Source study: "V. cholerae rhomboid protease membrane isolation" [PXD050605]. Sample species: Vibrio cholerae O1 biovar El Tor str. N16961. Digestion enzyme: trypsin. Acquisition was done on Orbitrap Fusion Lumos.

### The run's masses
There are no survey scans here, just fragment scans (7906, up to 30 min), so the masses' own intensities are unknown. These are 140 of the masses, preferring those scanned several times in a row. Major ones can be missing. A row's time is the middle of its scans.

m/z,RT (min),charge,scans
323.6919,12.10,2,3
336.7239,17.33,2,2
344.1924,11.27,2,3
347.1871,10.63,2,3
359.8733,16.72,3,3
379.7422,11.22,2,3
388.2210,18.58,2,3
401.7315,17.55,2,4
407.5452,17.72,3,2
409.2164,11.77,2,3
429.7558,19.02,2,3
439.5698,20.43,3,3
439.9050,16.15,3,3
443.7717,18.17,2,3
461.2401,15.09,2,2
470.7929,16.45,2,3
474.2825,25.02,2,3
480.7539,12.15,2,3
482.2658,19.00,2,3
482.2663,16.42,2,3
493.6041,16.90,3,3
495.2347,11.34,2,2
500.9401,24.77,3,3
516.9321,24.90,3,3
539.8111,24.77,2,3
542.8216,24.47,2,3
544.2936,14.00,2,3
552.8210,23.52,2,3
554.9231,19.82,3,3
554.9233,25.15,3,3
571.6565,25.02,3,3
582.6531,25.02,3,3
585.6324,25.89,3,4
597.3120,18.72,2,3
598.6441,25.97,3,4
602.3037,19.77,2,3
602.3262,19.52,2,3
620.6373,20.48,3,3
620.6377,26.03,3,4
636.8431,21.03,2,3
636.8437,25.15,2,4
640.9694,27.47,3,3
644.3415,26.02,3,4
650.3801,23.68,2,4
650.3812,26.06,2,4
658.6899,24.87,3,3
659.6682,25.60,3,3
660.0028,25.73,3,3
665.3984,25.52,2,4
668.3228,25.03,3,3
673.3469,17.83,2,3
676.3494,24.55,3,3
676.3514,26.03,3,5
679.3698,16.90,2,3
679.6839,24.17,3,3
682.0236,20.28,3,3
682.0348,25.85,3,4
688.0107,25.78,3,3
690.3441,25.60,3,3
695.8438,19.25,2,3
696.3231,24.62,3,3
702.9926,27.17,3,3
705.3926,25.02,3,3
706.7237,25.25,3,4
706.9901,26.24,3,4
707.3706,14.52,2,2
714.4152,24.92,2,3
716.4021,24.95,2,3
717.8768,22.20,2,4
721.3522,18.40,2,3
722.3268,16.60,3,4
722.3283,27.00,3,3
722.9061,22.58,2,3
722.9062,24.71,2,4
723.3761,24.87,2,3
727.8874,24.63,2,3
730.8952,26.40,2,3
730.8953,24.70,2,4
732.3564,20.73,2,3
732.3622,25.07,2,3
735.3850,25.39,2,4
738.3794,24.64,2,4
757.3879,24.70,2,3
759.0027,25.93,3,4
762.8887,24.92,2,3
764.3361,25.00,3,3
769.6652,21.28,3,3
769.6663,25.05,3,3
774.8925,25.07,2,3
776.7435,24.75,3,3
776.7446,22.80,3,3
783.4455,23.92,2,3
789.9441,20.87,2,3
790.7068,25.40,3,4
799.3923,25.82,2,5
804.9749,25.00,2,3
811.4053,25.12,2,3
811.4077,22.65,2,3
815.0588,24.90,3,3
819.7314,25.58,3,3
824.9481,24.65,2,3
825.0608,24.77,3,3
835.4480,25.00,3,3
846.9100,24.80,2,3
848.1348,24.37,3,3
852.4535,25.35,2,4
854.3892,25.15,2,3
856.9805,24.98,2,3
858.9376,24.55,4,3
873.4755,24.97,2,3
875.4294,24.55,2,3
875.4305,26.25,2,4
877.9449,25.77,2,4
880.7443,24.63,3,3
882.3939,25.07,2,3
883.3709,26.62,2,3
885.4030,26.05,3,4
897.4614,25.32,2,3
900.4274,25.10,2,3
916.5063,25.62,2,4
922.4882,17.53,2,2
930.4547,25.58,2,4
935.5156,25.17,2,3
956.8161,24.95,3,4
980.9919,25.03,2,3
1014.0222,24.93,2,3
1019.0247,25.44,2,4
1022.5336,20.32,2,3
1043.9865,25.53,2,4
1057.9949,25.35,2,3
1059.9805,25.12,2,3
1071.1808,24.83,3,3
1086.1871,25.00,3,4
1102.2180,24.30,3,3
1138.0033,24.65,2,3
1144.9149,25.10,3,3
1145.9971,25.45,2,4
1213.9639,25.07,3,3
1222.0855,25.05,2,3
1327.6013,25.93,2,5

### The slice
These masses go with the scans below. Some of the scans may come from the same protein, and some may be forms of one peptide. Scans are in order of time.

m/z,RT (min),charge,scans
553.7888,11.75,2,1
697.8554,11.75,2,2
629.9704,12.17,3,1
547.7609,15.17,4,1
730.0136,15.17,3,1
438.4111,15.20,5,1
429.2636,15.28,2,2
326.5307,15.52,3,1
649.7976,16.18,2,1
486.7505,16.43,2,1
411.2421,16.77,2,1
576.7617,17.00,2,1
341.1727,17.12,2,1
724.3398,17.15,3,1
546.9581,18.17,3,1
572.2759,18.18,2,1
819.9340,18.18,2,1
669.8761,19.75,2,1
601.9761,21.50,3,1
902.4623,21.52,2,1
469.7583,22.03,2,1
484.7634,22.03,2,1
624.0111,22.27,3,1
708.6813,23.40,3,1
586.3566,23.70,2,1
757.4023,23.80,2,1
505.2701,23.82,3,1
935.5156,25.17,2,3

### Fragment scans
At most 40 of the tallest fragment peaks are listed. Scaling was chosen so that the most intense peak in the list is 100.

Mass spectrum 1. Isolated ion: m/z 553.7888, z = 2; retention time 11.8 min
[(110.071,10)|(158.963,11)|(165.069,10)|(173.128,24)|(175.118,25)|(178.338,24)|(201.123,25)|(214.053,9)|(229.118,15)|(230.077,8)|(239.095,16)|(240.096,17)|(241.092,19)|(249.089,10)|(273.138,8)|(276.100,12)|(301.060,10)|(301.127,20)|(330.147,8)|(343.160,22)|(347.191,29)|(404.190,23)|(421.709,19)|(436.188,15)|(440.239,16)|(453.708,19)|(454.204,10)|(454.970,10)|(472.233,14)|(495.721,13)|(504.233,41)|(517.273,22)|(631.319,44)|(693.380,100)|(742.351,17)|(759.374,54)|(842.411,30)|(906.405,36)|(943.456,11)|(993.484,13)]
Best candidate: IDNAPGVHGAR
Estimated probability: 99%
Peak labels: 110.071 = imm H, 175.118 = y1, 201.123 = a2, 229.118 = b2, 343.160 = b3, 347.191 = y7(2+), 440.239 = y4, 693.380 = y7, 993.484 = y10

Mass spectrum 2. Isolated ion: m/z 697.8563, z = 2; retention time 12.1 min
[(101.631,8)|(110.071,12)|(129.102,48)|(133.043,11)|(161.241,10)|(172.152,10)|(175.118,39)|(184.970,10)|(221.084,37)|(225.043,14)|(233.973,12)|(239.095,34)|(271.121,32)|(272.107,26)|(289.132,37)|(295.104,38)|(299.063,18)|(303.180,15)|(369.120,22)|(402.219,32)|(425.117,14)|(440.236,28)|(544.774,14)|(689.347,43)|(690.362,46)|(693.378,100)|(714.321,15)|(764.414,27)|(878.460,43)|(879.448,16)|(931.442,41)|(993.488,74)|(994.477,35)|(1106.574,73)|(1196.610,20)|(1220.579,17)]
Relative to scan 1, this peptide measures about 288.13 Da heavier. Shared peaks include that scan's y1, y4, y7 and y10.
Best candidate: C(+57.02)KIDNAPGVHGAR
Estimated probability: 90%
Peak labels: 110.071 = imm H, 133.043 = a1, 175.118 = y1, 271.121 = b2-18, 272.107 = b2-17, 289.132 = b2, 303.180 = y3, 402.219 = b3, 440.236 = y4, 544.774 = y11-18(2+), 689.347 = parent-17(2+), 693.378 = y7, 764.414 = y8, 878.460 = y9, 993.488 = y10, 1106.574 = y11, 1220.579 = b12

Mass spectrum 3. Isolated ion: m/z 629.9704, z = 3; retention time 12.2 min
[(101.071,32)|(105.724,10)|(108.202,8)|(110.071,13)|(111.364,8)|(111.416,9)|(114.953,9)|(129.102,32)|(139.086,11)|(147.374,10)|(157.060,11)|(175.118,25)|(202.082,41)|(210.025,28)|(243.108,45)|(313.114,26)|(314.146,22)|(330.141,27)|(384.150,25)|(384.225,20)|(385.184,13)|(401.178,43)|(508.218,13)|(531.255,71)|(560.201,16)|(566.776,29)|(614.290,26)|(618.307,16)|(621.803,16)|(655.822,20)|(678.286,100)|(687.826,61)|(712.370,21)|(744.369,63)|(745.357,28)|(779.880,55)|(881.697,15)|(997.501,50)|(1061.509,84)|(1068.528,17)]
Best candidate: SNQAINQAPSAKPSGM(+15.99)DR
Estimated probability: 90%
Peak labels: 101.071 = imm Q, 175.118 = y1, 202.082 = b2, 243.108 = internal-NQ, 313.114 = b3-17, 314.146 = internal-NQA, 330.141 = b3, 384.150 = b4-17, 384.225 = internal-PSAK, 401.178 = b4, 531.255 = y10(2+), 566.776 = y11(2+), 614.290 = y6-64, 621.803 = y12-18(2+), 655.822 = y13-64(2+), 678.286 = y6, 687.826 = y13(2+), 712.370 = y14-64(2+), 744.369 = y14(2+), 779.880 = y15(2+), 997.501 = y10-64, 1061.509 = y10

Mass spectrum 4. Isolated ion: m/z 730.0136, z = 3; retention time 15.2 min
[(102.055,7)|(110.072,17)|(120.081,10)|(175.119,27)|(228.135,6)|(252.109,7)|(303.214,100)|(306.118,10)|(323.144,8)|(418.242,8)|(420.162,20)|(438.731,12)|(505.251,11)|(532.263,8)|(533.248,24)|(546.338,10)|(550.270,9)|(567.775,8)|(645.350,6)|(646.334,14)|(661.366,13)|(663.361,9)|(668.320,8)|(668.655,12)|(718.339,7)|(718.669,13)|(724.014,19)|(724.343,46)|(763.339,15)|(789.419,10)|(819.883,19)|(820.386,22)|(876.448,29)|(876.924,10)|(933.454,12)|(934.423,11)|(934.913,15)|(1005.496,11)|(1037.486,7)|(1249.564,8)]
Best candidate: QGHNILFEDEESQDKDKR
Estimated probability: 99%
Peak labels: 102.055 = imm E, 110.072 = imm H, 120.081 = imm F, 175.119 = y1, 228.135 = internal-NI, 252.109 = internal-HN, 303.214 = y2, 306.118 = b3-17, 323.144 = b3, 418.242 = y3, 420.162 = b4-17, 438.731 = y7(2+), 532.263 = b5-18, 533.248 = b5-17, 546.338 = y4, 550.270 = b5, 567.775 = y9(2+), 645.350 = b6-18, 646.334 = b6-17, 661.366 = y5, 663.361 = b6, 668.320 = y16(3+), 668.655 = y16(3+) iso1, 724.014 = parent-18(3+), 724.343 = parent-17(3+), 763.339 = y12(2+), 789.419 = y6, 819.883 = y13(2+), 820.386 = y13(2+) iso1, 876.448 = y7, 933.454 = y15(2+), 934.423 = b16-18(2+), 934.913 = b16-17(2+), 1005.496 = y8, 1037.486 = b9-17, 1249.564 = y10

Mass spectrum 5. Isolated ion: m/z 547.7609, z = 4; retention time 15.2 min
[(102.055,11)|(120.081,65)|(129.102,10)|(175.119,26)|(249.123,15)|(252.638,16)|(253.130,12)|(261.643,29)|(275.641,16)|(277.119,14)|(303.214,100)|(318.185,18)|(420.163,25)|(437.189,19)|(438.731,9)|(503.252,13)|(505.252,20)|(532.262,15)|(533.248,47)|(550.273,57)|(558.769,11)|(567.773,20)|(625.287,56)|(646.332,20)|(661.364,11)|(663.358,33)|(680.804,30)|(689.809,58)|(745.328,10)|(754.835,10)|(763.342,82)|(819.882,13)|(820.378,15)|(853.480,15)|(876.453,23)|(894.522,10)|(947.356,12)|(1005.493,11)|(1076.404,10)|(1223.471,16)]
The same neutral mass as scan 4, in a different charge state and at about the same time. Shared peaks include scan 4's y2, y5, y7, y7(2+), y8, y9(2+), y12(2+) and y13(2+).
Best candidate: QGHNILFEDEESQDKDKR
Estimated probability: 99%
Peak labels: 102.055 = imm E, 120.081 = imm F, 175.119 = y1, 249.123 = internal-FE-28, 275.641 = b5(2+), 277.119 = internal-FE, 303.214 = y2, 420.163 = b4-17, 437.189 = b4, 438.731 = y7(2+), 503.252 = y8(2+), 532.262 = b5-18, 533.248 = b5-17, 550.273 = b5, 558.769 = y9-18(2+), 567.773 = y9(2+), 625.287 = y10(2+), 646.332 = b6-17, 661.364 = y5, 663.358 = b6, 680.804 = y11-18(2+), 689.809 = y11(2+), 754.835 = y12-17(2+), 763.342 = y12(2+), 819.882 = y13(2+), 820.378 = y13(2+) iso1, 876.453 = y7, 1005.493 = y8

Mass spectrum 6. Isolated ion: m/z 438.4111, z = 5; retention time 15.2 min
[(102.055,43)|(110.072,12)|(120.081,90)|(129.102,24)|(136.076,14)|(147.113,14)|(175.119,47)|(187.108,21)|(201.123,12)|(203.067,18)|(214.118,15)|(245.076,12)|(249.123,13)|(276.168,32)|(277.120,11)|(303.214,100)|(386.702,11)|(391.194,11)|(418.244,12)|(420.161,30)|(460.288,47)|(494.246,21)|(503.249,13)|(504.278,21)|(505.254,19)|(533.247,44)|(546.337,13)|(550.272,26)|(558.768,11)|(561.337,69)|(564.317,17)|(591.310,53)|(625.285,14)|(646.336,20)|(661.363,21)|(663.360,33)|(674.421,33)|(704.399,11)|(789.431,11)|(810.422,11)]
The same neutral mass as scan 4, at another charge and at about the same time. Recurring here: that scan's b5, b6, y1, y2, y3, y4, y5 and y6.
Best candidate: QGHNILFEDEESQDKDKR
Estimated probability: 99%
Peak labels: 102.055 = imm E, 110.072 = imm H, 120.081 = imm F, 175.119 = y1, 245.076 = internal-ED, 249.123 = internal-FE-28, 277.120 = internal-FE, 303.214 = y2, 386.702 = y6-17(2+), 418.244 = y3, 420.161 = b4-17, 494.246 = y8-18(2+), 503.249 = y8(2+), 533.247 = b5-17, 546.337 = y4, 550.272 = b5, 558.768 = y9-18(2+), 625.285 = y10(2+), 646.336 = b6-17, 661.363 = y5, 663.360 = b6, 789.431 = y6, 810.422 = b7

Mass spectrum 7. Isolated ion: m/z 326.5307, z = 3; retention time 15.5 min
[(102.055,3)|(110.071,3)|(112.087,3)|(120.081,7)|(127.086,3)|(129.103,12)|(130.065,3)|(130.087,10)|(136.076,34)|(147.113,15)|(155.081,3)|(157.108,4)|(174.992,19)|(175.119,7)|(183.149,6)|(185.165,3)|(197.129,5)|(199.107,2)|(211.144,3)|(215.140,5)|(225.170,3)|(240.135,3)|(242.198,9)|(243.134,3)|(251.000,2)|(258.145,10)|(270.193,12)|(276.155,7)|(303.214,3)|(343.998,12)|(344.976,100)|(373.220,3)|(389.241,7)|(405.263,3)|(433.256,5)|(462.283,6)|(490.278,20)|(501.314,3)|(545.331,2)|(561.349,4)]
Best candidate: RIYGVLEK
Estimated probability: 99%
Peak labels: 102.055 = imm E, 112.087 = imm R-17, 127.086 = b2-17(2+), 129.103 = y1-18, 130.087 = y1-17, 136.076 = imm Y, 147.113 = y1, 242.198 = a2, 258.145 = y2-18, 270.193 = b2, 276.155 = y2, 389.241 = y3, 405.263 = a3, 433.256 = b3, 462.283 = a4, 490.278 = b4, 545.331 = y5

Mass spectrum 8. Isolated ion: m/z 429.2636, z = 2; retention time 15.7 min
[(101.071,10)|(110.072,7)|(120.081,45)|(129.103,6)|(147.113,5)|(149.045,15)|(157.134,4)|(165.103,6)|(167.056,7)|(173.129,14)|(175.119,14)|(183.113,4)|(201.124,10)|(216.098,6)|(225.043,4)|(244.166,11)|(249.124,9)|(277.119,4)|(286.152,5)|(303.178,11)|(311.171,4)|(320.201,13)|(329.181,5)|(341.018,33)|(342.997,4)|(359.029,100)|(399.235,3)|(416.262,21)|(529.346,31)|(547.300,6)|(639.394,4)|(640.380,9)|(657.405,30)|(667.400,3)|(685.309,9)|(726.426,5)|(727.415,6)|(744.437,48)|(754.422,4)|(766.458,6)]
Best candidate: LSQLLQR
Estimated probability: 99%
Peak labels: 101.071 = imm Q, 173.129 = a2, 175.119 = y1, 183.113 = b2-18, 201.124 = b2, 216.098 = internal-SQ, 286.152 = y2-17, 303.178 = y2, 311.171 = b3-18, 329.181 = b3, 399.235 = y3-17, 416.262 = y3, 529.346 = y4, 640.380 = y5-17, 657.405 = y5, 726.426 = y6-18, 727.415 = y6-17, 744.437 = y6

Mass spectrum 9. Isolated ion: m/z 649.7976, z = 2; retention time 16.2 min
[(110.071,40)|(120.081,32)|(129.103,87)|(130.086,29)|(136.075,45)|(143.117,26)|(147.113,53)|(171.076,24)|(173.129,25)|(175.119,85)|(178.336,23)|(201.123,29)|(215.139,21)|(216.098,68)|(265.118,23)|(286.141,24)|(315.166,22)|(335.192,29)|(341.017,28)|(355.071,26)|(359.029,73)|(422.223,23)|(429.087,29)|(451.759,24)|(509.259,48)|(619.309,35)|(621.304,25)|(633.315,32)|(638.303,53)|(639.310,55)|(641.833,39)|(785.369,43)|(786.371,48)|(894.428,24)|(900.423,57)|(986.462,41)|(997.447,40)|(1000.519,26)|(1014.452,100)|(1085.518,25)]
Best candidate: DGLNNFESSSTK
Estimated probability: 99%
Peak labels: 120.081 = imm F, 129.103 = y1-18, 130.086 = y1-17, 147.113 = y1, 286.141 = b3, 335.192 = y3, 422.223 = y4, 509.259 = y5, 638.303 = y6, 785.369 = y7

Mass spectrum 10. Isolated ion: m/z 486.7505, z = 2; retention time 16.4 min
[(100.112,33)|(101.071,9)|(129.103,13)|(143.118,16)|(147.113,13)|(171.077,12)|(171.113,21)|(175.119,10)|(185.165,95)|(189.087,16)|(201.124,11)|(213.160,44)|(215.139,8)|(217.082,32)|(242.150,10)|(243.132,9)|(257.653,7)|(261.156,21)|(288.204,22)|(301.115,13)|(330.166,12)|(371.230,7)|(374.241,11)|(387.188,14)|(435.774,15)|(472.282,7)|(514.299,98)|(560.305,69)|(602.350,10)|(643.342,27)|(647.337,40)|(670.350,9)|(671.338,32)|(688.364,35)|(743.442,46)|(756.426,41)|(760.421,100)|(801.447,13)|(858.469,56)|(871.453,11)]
Best candidate: TDLEPEIR
Estimated probability: 90%
Peak labels: 175.119 = y1, 189.087 = a2, 217.082 = b2, 257.653 = y4(2+), 288.204 = y2, 330.166 = b3, 514.299 = y4, 643.342 = y5, 756.426 = y6, 871.453 = y7
Likely interfering peptide: IVLSGEINK, charge 2, m/z 486.79; its peaks: 147.113 = y1, 213.160 = b2, 261.156 = y2, 374.241 = y3, 560.305 = y5, 647.337 = y6, 760.421 = y7

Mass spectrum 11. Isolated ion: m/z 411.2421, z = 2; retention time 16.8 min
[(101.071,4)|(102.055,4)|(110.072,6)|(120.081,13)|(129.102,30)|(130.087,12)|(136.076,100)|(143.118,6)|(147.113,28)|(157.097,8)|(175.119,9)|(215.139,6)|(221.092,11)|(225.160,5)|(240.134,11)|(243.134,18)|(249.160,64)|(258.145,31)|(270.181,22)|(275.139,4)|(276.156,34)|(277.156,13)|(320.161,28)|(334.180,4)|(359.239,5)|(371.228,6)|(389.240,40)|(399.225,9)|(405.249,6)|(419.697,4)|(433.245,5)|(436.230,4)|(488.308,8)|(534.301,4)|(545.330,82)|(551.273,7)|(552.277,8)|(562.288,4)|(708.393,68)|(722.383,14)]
Against scan 7, the neutral mass is about 156.10 Da lighter. Shared peaks include scan 7's y1, y2, y3 and y5. Shifted by that mass: that scan's b3 to 277.156 (b2 here), b4 to 334.180 (b3 here).
Best candidate: IYGVLEK
Estimated probability: 99%
Peak labels: 102.055 = imm E, 129.102 = y1-18, 130.087 = y1-17, 136.076 = imm Y, 147.113 = y1, 157.097 = internal-GV, 215.139 = internal-LE-28, 221.092 = internal-YG, 243.134 = internal-LE, 249.160 = a2, 258.145 = y2-18, 270.181 = internal-GVL, 276.156 = y2, 277.156 = b2, 320.161 = internal-YGV, 334.180 = b3, 371.228 = y3-18, 389.240 = y3, 399.225 = internal-GVLE, 405.249 = a4, 433.245 = b4, 488.308 = y4, 545.330 = y5, 708.393 = y6

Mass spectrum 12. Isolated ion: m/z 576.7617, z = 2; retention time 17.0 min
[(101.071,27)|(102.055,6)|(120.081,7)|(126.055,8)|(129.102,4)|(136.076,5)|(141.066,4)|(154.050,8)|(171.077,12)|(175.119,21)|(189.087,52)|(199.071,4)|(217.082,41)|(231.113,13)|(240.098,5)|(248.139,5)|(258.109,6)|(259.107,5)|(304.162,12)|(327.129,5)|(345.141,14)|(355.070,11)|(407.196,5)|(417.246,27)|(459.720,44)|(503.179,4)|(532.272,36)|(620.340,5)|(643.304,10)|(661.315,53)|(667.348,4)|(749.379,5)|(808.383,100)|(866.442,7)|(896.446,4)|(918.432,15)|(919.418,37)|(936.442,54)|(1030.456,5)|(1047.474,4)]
Best candidate: SEQFEDLER
Estimated probability: 99%
Peak labels: 101.071 = imm Q, 102.055 = imm E, 120.081 = imm F, 175.119 = y1, 189.087 = a2, 199.071 = b2-18, 217.082 = b2, 304.162 = y2, 327.129 = b3-18, 345.141 = b3, 417.246 = y3, 459.720 = y7-18(2+), 532.272 = y4, 643.304 = y5-18, 661.315 = y5, 808.383 = y6, 918.432 = y7-18, 919.418 = y7-17, 936.442 = y7, 1047.474 = y8-18
Likely interfering peptide: DAAFEAVTSSR, charge 2, m/z 577.28; its peaks: 258.109 = b3, 620.340 = y6, 749.379 = y7, 896.446 = y8

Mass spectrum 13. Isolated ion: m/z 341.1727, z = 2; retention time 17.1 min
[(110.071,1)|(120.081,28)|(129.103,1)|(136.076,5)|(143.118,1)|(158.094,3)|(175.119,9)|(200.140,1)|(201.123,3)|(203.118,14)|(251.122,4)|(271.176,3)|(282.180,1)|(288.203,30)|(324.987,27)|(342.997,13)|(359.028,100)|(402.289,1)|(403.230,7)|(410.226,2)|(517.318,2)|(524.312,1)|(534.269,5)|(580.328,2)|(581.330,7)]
Best candidate: unassigned

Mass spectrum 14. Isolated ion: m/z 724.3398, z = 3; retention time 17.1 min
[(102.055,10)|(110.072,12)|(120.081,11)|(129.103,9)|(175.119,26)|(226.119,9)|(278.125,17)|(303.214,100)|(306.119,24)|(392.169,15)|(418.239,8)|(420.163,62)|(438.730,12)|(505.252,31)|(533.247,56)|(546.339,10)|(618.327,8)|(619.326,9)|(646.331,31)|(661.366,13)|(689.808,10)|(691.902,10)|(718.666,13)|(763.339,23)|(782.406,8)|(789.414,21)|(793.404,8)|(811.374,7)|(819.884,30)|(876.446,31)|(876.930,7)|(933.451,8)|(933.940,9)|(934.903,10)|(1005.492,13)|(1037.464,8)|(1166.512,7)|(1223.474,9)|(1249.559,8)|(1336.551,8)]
Compared with scan 5, this peptide measures about 17.02 Da lighter. The peaks in common include that scan's y2, y5, y7, y7(2+), y8, y11(2+), y12(2+) and y13(2+). Shifted by that mass: that scan's b4 to 420.163, b5 to 533.247, b6 to 646.331.
Best candidate: (-17.03)-QGHNILFEDEESQDKDKR
Estimated probability: 99%
Peak labels: 102.055 = imm E, 110.072 = imm H, 120.081 = imm F, 175.119 = y1, 278.125 = a3, 303.214 = y2, 306.119 = b3, 392.169 = a4, 418.239 = y3, 420.163 = b4, 438.730 = y7(2+), 505.252 = a5, 533.247 = b5, 546.339 = y4, 646.331 = b6, 661.366 = y5, 689.808 = y11(2+), 718.666 = parent-17(3+), 763.339 = y12(2+), 789.414 = y6, 793.404 = b7, 811.374 = y13-17(2+), 819.884 = y13(2+), 876.446 = y7, 933.451 = y15(2+), 934.903 = b16(2+), 1005.492 = y8, 1037.464 = b9, 1166.512 = b10, 1249.559 = y10

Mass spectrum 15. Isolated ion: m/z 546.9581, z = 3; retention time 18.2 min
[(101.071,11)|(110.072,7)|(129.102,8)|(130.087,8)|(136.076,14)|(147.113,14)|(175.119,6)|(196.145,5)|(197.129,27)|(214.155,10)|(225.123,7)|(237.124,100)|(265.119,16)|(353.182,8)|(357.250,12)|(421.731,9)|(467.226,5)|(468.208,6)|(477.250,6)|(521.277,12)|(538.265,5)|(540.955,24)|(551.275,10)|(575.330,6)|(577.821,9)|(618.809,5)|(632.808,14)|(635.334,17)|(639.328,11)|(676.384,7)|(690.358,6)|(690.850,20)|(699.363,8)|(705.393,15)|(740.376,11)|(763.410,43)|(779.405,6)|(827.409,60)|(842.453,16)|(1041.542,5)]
Best candidate: QLQDLAQHANYPIK
Estimated probability: 99%
Peak labels: 101.071 = a1, 110.072 = imm H, 129.102 = y1-18, 130.087 = y1-17, 136.076 = imm Y, 147.113 = y1, 214.155 = a2, 225.123 = b2-17, 353.182 = b3-17, 357.250 = y3, 421.731 = y7(2+), 467.226 = b4-18, 468.208 = b4-17, 477.250 = y8-17(2+), 521.277 = y9(2+), 540.955 = parent-18(3+), 551.275 = b10-18(2+), 577.821 = y10(2+), 632.808 = b11-18(2+), 635.334 = y11(2+), 690.358 = y12-18(2+), 690.850 = y12-17(2+), 699.363 = y12(2+), 705.393 = y6, 779.405 = b7-18, 842.453 = y7, 1041.542 = y9

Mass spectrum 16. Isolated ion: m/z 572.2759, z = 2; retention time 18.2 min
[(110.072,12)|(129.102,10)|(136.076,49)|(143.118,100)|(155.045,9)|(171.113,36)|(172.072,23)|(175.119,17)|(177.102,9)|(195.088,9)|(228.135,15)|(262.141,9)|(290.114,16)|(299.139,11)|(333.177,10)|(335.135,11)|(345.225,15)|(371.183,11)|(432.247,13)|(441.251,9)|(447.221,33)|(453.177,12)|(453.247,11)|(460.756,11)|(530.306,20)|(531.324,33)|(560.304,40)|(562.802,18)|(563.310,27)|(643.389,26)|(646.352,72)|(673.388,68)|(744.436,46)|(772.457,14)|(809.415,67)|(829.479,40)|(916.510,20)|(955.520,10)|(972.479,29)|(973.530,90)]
Best candidate: GNYYDSVGLR
Estimated probability: 99%
Peak labels: 136.076 = imm Y, 155.045 = b2-17, 172.072 = b2, 175.119 = y1, 335.135 = b3, 345.225 = y3, 531.324 = y5, 646.352 = y6, 809.415 = y7, 972.479 = y8
Likely interfering peptide: GLGSGVIINADK, charge 2, m/z 572.33; its peaks: 171.113 = b2, 228.135 = b3, 262.141 = y2, 333.177 = y3, 447.221 = y4, 560.304 = y5, 673.388 = y6, 772.457 = y7, 829.479 = y8, 916.510 = y9, 973.530 = y10

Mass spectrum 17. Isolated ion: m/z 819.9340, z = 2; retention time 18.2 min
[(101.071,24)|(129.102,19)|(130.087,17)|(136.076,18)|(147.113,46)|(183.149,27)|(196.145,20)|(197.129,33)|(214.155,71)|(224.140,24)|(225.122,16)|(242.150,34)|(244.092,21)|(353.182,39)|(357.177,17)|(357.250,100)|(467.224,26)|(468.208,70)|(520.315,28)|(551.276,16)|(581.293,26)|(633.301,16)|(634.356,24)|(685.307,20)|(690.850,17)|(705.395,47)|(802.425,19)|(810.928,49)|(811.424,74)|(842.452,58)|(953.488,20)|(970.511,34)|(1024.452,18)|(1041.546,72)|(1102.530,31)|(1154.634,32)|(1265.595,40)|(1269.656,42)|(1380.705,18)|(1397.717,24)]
The same neutral mass as scan 15, in a different charge state and at about the same time. Recurring here: that scan's y1, y3, y6, y7 and y9.
Best candidate: QLQDLAQHANYPIK
Estimated probability: 99%
Peak labels: 101.071 = a1, 129.102 = y1-18, 130.087 = y1-17, 136.076 = imm Y, 147.113 = y1, 214.155 = a2, 224.140 = b2-18, 225.122 = b2-17, 242.150 = b2, 244.092 = internal-QD, 353.182 = b3-17, 357.177 = internal-LQD, 357.250 = y3, 467.224 = b4-18, 468.208 = b4-17, 520.315 = y4, 551.276 = b10-18(2+), 581.293 = b5-17, 633.301 = b11-17(2+), 634.356 = y5, 690.850 = y12-17(2+), 705.395 = y6, 810.928 = parent-18(2+), 811.424 = parent-17(2+), 842.452 = y7, 953.488 = y8-17, 970.511 = y8, 1041.546 = y9, 1102.530 = b10-17, 1154.634 = y10, 1265.595 = b11-17, 1269.656 = y11, 1397.717 = y12

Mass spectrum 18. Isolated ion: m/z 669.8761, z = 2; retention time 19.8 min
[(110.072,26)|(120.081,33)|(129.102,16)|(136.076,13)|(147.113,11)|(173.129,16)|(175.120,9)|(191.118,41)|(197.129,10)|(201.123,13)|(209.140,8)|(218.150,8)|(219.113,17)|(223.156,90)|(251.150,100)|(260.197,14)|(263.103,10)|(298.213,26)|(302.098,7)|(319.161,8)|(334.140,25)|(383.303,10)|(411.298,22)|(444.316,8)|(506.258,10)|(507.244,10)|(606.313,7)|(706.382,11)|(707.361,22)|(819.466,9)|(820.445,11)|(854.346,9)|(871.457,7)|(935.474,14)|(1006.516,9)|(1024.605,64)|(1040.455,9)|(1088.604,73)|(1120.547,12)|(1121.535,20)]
Best candidate: HLPVLM(+15.99)ITAEAK
Estimated probability: 90%
Peak labels: 110.072 = imm H, 129.102 = y1-18, 147.113 = y1, 201.123 = y2-17, 218.150 = y2, 223.156 = a2, 251.150 = b2, 1024.605 = y10-64, 1088.604 = y10

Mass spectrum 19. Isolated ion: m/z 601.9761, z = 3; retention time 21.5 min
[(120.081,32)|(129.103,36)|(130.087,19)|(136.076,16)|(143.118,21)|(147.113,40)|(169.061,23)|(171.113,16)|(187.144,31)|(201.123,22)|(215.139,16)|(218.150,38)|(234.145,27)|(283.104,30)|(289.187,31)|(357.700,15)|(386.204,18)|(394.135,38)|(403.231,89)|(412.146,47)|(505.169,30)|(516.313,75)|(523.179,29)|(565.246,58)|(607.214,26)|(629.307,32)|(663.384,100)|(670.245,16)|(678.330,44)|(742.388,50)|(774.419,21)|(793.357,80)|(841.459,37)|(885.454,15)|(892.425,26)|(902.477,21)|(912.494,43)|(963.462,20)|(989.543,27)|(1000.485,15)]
Best candidate: SYQHLLVAVDLSEDSK
Estimated probability: 99%
Peak labels: 129.103 = y1-18, 130.087 = y1-17, 136.076 = imm Y, 147.113 = y1, 234.145 = y2, 565.246 = y5, 629.307 = b5, 678.330 = y6, 742.388 = b6, 793.357 = y7, 841.459 = b7, 892.425 = y8, 912.494 = b8, 963.462 = y9

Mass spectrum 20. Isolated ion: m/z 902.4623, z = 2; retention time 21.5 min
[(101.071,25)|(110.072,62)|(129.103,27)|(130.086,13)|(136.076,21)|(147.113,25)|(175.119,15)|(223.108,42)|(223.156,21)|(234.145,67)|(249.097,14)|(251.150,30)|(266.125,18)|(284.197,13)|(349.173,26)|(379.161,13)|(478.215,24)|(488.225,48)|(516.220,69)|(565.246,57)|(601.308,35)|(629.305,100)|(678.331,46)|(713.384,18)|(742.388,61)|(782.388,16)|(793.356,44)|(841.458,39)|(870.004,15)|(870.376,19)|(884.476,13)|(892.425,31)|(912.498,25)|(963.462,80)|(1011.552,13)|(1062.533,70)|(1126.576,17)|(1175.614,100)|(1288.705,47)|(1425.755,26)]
The same neutral mass as scan 19, at another charge and at about the same time. The peaks in common include that scan's b8, y1, y2, y5, y6, y7, y8 and y9.
Best candidate: SYQHLLVAVDLSEDSK
Estimated probability: 99%
Peak labels: 101.071 = imm Q, 110.072 = imm H, 129.103 = y1-18, 130.086 = y1-17, 136.076 = imm Y, 147.113 = y1, 223.108 = a2, 223.156 = internal-HL-28, 234.145 = y2, 251.150 = internal-HL, 266.125 = internal-QH, 284.197 = internal-LVA, 349.173 = y3, 379.161 = b3, 478.215 = y4, 488.225 = a4, 516.220 = b4, 565.246 = y5, 601.308 = a5, 629.305 = b5, 678.331 = y6, 713.384 = y13(2+), 742.388 = b6, 793.356 = y7, 841.458 = b7, 892.425 = y8, 912.498 = b8, 963.462 = y9, 1062.533 = y10, 1175.614 = y11, 1288.705 = y12, 1425.755 = y13

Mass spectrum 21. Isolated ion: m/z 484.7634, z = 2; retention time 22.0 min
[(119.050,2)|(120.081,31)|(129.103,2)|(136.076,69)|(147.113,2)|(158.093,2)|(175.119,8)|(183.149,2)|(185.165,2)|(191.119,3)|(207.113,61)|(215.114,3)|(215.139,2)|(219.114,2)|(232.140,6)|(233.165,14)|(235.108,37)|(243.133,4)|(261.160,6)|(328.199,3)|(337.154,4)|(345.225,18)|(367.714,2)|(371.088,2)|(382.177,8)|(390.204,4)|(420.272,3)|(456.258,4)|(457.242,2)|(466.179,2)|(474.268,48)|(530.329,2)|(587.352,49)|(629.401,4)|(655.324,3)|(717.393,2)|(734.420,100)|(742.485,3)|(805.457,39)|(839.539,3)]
Best candidate: YAFLELGR
Estimated probability: 99%
Peak labels: 120.081 = imm F, 136.076 = imm Y, 158.093 = y1-17, 175.119 = y1, 191.119 = internal-AF-28, 207.113 = a2, 215.114 = y2-17, 215.139 = internal-LE-28, 219.114 = internal-AF, 232.140 = y2, 233.165 = internal-FL-28, 235.108 = b2, 243.133 = internal-LE, 261.160 = internal-FL, 328.199 = y3-17, 345.225 = y3, 367.714 = y6(2+), 382.177 = b3, 390.204 = internal-FLE, 456.258 = y4-18, 457.242 = y4-17, 474.268 = y4, 587.352 = y5, 717.393 = y6-17, 734.420 = y6, 805.457 = y7

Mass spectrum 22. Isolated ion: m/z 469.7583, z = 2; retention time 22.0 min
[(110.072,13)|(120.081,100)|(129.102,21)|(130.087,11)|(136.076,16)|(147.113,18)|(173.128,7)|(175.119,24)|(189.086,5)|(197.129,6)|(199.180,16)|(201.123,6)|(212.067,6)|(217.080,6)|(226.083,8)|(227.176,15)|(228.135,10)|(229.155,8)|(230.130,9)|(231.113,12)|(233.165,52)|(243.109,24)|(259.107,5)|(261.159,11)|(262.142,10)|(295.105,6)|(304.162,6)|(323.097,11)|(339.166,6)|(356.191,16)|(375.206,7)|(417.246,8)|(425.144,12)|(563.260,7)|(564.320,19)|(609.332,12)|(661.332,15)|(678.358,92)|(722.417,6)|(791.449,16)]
Best candidate: FLNFIER
Estimated probability: 99%
Peak labels: 120.081 = imm F, 175.119 = y1, 228.135 = internal-LN, 233.165 = a2, 261.159 = b2, 304.162 = y2, 375.206 = b3, 417.246 = y3, 564.320 = y4, 661.332 = y5-17, 678.358 = y5, 791.449 = y6

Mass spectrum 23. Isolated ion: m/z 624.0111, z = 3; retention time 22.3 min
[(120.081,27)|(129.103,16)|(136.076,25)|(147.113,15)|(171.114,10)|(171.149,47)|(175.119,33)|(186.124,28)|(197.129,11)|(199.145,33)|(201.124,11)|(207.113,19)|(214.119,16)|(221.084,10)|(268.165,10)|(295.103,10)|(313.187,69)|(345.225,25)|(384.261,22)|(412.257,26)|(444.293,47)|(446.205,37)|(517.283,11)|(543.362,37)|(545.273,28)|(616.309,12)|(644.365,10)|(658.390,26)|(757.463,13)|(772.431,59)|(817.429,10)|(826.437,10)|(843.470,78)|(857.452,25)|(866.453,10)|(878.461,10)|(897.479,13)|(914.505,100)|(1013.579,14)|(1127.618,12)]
Best candidate: VVNVPSFNVAANDVVAVR
Estimated probability: 99%
Peak labels: 120.081 = imm F, 171.114 = internal-VA, 171.149 = a2, 175.119 = y1, 186.124 = internal-VN-28, 197.129 = internal-VP, 199.145 = b2, 214.119 = internal-VN, 313.187 = b3, 345.225 = y3, 384.261 = a4, 412.257 = b4, 444.293 = y4, 446.205 = internal-PSFN, 543.362 = y5, 545.273 = internal-PSFNV, 616.309 = internal-PSFNVA, 658.390 = y6, 772.431 = y7, 826.437 = y8-17, 843.470 = y8, 857.452 = b8, 897.479 = y9-17, 914.505 = y9, 1013.579 = y10, 1127.618 = y11

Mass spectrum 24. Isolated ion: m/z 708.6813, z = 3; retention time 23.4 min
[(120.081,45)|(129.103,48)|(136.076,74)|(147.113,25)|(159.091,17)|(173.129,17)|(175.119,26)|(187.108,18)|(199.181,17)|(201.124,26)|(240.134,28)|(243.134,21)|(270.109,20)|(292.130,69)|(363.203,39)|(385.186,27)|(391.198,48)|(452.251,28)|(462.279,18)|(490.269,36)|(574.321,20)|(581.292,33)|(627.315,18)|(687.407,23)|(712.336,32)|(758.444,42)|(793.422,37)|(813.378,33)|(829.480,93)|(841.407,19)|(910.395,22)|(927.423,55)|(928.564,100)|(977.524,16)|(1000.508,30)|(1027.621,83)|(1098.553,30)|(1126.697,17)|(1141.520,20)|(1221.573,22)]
Best candidate: EKPTWIEVDVNTMEGTFK
Estimated probability: 90%
Peak labels: 120.081 = imm F, 129.103 = y1-18, 147.113 = y1, 159.091 = imm W, 240.134 = b2-18, 385.186 = internal-PTW, 452.251 = y4, 581.292 = y5, 627.315 = internal-PTWIE, 712.336 = y6, 813.378 = y7, 910.395 = y8-17, 927.423 = y8, 1098.553 = b9, 1141.520 = y10

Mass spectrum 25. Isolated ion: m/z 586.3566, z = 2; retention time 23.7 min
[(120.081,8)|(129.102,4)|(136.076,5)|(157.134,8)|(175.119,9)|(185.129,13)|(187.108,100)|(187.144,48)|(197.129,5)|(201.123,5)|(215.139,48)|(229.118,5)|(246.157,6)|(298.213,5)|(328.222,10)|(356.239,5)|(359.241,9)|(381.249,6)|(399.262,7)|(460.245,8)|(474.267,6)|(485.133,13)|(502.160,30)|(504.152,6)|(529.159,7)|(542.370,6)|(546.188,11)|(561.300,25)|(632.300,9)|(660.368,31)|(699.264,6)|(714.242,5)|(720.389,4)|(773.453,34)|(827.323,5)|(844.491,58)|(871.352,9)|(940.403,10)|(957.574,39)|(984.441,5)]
Best candidate: TLIALVSDIAR
Estimated probability: 99%
Peak labels: 157.134 = internal-IA-28, 175.119 = y1, 185.129 = internal-IA, 187.108 = internal-VS, 187.144 = a2, 197.129 = b2-18, 201.123 = internal-DI-28, 215.139 = b2, 229.118 = internal-DI, 246.157 = y2, 298.213 = internal-LIA, 328.222 = b3, 359.241 = y3, 381.249 = b4-18, 399.262 = b4, 474.267 = y4, 561.300 = y5, 660.368 = y6, 773.453 = y7, 844.491 = y8, 957.574 = y9

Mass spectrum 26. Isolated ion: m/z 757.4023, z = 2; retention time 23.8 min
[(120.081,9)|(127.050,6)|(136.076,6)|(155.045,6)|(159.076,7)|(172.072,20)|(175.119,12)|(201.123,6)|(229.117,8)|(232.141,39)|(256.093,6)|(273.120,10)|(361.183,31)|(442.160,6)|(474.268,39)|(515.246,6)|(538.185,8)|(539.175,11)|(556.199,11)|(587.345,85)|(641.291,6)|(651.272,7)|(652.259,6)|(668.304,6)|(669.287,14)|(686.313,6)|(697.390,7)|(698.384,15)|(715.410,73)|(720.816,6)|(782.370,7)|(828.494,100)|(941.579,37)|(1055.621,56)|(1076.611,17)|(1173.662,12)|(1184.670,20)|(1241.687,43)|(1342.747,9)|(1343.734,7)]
Best candidate: GNTGENLLQLLEGR
Estimated probability: 99%
Peak labels: 155.045 = b2-17, 159.076 = internal-TG, 172.072 = b2, 175.119 = y1, 232.141 = y2, 256.093 = b3-17, 273.120 = b3, 361.183 = y3, 442.160 = b5-17, 474.268 = y4, 556.199 = b6-17, 668.304 = b7-18, 669.287 = b7-17, 686.313 = b7, 698.384 = y6-17, 715.410 = y6, 782.370 = b8-17, 828.494 = y7, 941.579 = y8, 1055.621 = y9, 1184.670 = y10, 1241.687 = y11

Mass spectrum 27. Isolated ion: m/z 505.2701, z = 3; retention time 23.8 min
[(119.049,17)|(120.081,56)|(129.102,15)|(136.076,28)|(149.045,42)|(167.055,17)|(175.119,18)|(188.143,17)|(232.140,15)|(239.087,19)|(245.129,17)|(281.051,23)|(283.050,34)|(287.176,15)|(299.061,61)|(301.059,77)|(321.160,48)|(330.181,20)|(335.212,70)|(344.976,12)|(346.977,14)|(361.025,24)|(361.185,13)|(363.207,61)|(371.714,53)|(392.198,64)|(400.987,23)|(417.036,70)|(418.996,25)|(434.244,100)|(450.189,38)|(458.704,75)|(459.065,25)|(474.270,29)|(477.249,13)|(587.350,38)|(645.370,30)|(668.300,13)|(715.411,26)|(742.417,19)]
Same neutral mass as scan 26, in a different charge state and at about the same time. Shared peaks include scan 26's y1, y2, y3, y4 and y6.
Best candidate: GNTGENLLQLLEGR
Estimated probability: 90%
Peak labels: 175.119 = y1, 232.140 = y2, 245.129 = a3, 361.185 = y3, 474.270 = y4, 587.350 = y5, 668.300 = b7-18, 715.411 = y6

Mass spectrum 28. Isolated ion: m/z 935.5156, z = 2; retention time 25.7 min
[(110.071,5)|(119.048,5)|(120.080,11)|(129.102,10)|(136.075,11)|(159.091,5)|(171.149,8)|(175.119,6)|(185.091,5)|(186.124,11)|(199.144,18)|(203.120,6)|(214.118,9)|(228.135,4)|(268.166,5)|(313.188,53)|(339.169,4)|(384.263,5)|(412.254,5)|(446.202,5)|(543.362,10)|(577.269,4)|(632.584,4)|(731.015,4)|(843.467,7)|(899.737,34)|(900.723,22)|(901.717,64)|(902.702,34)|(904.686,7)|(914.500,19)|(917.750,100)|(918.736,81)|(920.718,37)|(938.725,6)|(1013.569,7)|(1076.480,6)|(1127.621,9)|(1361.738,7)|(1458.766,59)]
Same neutral mass as scan 23, in a different charge state, but 3 min later. Shared peaks include scan 23's b3, b4, y1, y5, y8, y9, y10 and y11.
Best candidate: VVNVPSFNVAANDVVAVR
Estimated probability: 99%
Peak labels: 120.080 = imm F, 171.149 = a2, 175.119 = y1, 199.144 = b2, 313.188 = b3, 384.263 = a4, 412.254 = b4, 446.202 = internal-PSFN, 543.362 = y5, 843.467 = y8, 914.500 = y9, 1013.569 = y10, 1127.621 = y11, 1361.738 = y13, 1458.766 = y14

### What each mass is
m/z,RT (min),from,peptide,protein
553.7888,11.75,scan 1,IDNAPGVHGAR,rpsD
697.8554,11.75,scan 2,C(+57.02)KIDNAPGVHGAR,rpsD
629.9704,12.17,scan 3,SNQAINQAPSAKPSGM(+15.99)DR,Aminobenzoyl-glutamate transport protein (Q9KTN8)
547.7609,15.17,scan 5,QGHNILFEDEESQDKDKR,FixS-related protein (Q9KS25)
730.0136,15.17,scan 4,QGHNILFEDEESQDKDKR,FixS-related protein (Q9KS25)
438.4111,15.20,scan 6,QGHNILFEDEESQDKDKR,FixS-related protein (Q9KS25)
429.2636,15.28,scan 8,LSQLLQR,Lipoprotein NlpI (Q9KU75)
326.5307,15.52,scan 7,RIYGVLEK,rpsD
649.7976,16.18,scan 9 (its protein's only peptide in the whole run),DGLNNFESSSTK,Uncharacterized protein (Q9KSU8) (rests on one peptide)
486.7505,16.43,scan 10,TDLEPEIR,Lipoprotein NlpI (Q9KU75)
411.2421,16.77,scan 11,IYGVLEK,rpsD
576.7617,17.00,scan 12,SEQFEDLER,FixS-related protein (Q9KS25)
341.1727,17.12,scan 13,unknown,-
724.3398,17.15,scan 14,(-17.03)-QGHNILFEDEESQDKDKR,FixS-related protein (Q9KS25)
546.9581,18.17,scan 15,QLQDLAQHANYPIK,Universal stress protein (Q9KVR3)
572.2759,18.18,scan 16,GNYYDSVGLR,Lipoprotein NlpI (Q9KU75)
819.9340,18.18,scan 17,QLQDLAQHANYPIK,Universal stress protein (Q9KVR3)
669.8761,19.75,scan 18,HLPVLM(+15.99)ITAEAK,VC_2065
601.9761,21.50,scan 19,SYQHLLVAVDLSEDSK,Universal stress protein (Q9KVR3)
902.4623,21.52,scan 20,SYQHLLVAVDLSEDSK,Universal stress protein (Q9KVR3)
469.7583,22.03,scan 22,FLNFIER,Aminobenzoyl-glutamate transport protein (Q9KTN8)
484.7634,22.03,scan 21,YAFLELGR,Lipoprotein NlpI (Q9KU75)
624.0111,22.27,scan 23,VVNVPSFNVAANDVVAVR,rpsD
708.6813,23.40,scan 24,EKPTWIEVDVNTMEGTFK,rpsD
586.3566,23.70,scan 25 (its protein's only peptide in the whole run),TLIALVSDIAR,AAA+ ATPase domain-containing protein (Q9KPI2) (rests on one peptide)
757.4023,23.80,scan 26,GNTGENLLQLLEGR,rpsD
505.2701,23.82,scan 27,GNTGENLLQLLEGR,rpsD
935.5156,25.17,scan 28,VVNVPSFNVAANDVVAVR,rpsD

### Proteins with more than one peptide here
- Scans 1, 2, 7, 11, 23, 24, 26, 27 and 28: 7 peptides of Small ribosomal subunit protein uS4 (rpsD, Q9KP07). These scans cover residues 32-44, 63-70, 84-97, 129-146 and 166-183 of its 206 residues.
- Scans 3 and 22: 2 peptides of Aminobenzoyl-glutamate transport protein (VC_0863, Q9KTN8). These scans cover residues 2-26 of its 519 residues.
- Scans 4, 5, 6, 12 and 14: 2 peptides of FixS-related protein (VC_1436, Q9KS25). These scans cover residues 28-54 of its 54 residues.
- Scans 8, 10, 16 and 21: 4 peptides of Lipoprotein NlpI (VC_0648, Q9KU75). These scans cover residues 51-65, 73-82 and 276-283 of its 303 residues.
- Scans 15, 17, 19 and 20: 2 peptides of Universal stress protein (VC_0076, Q9KVR3). These scans cover residues 2-17 and 69-82 of its 141 residues.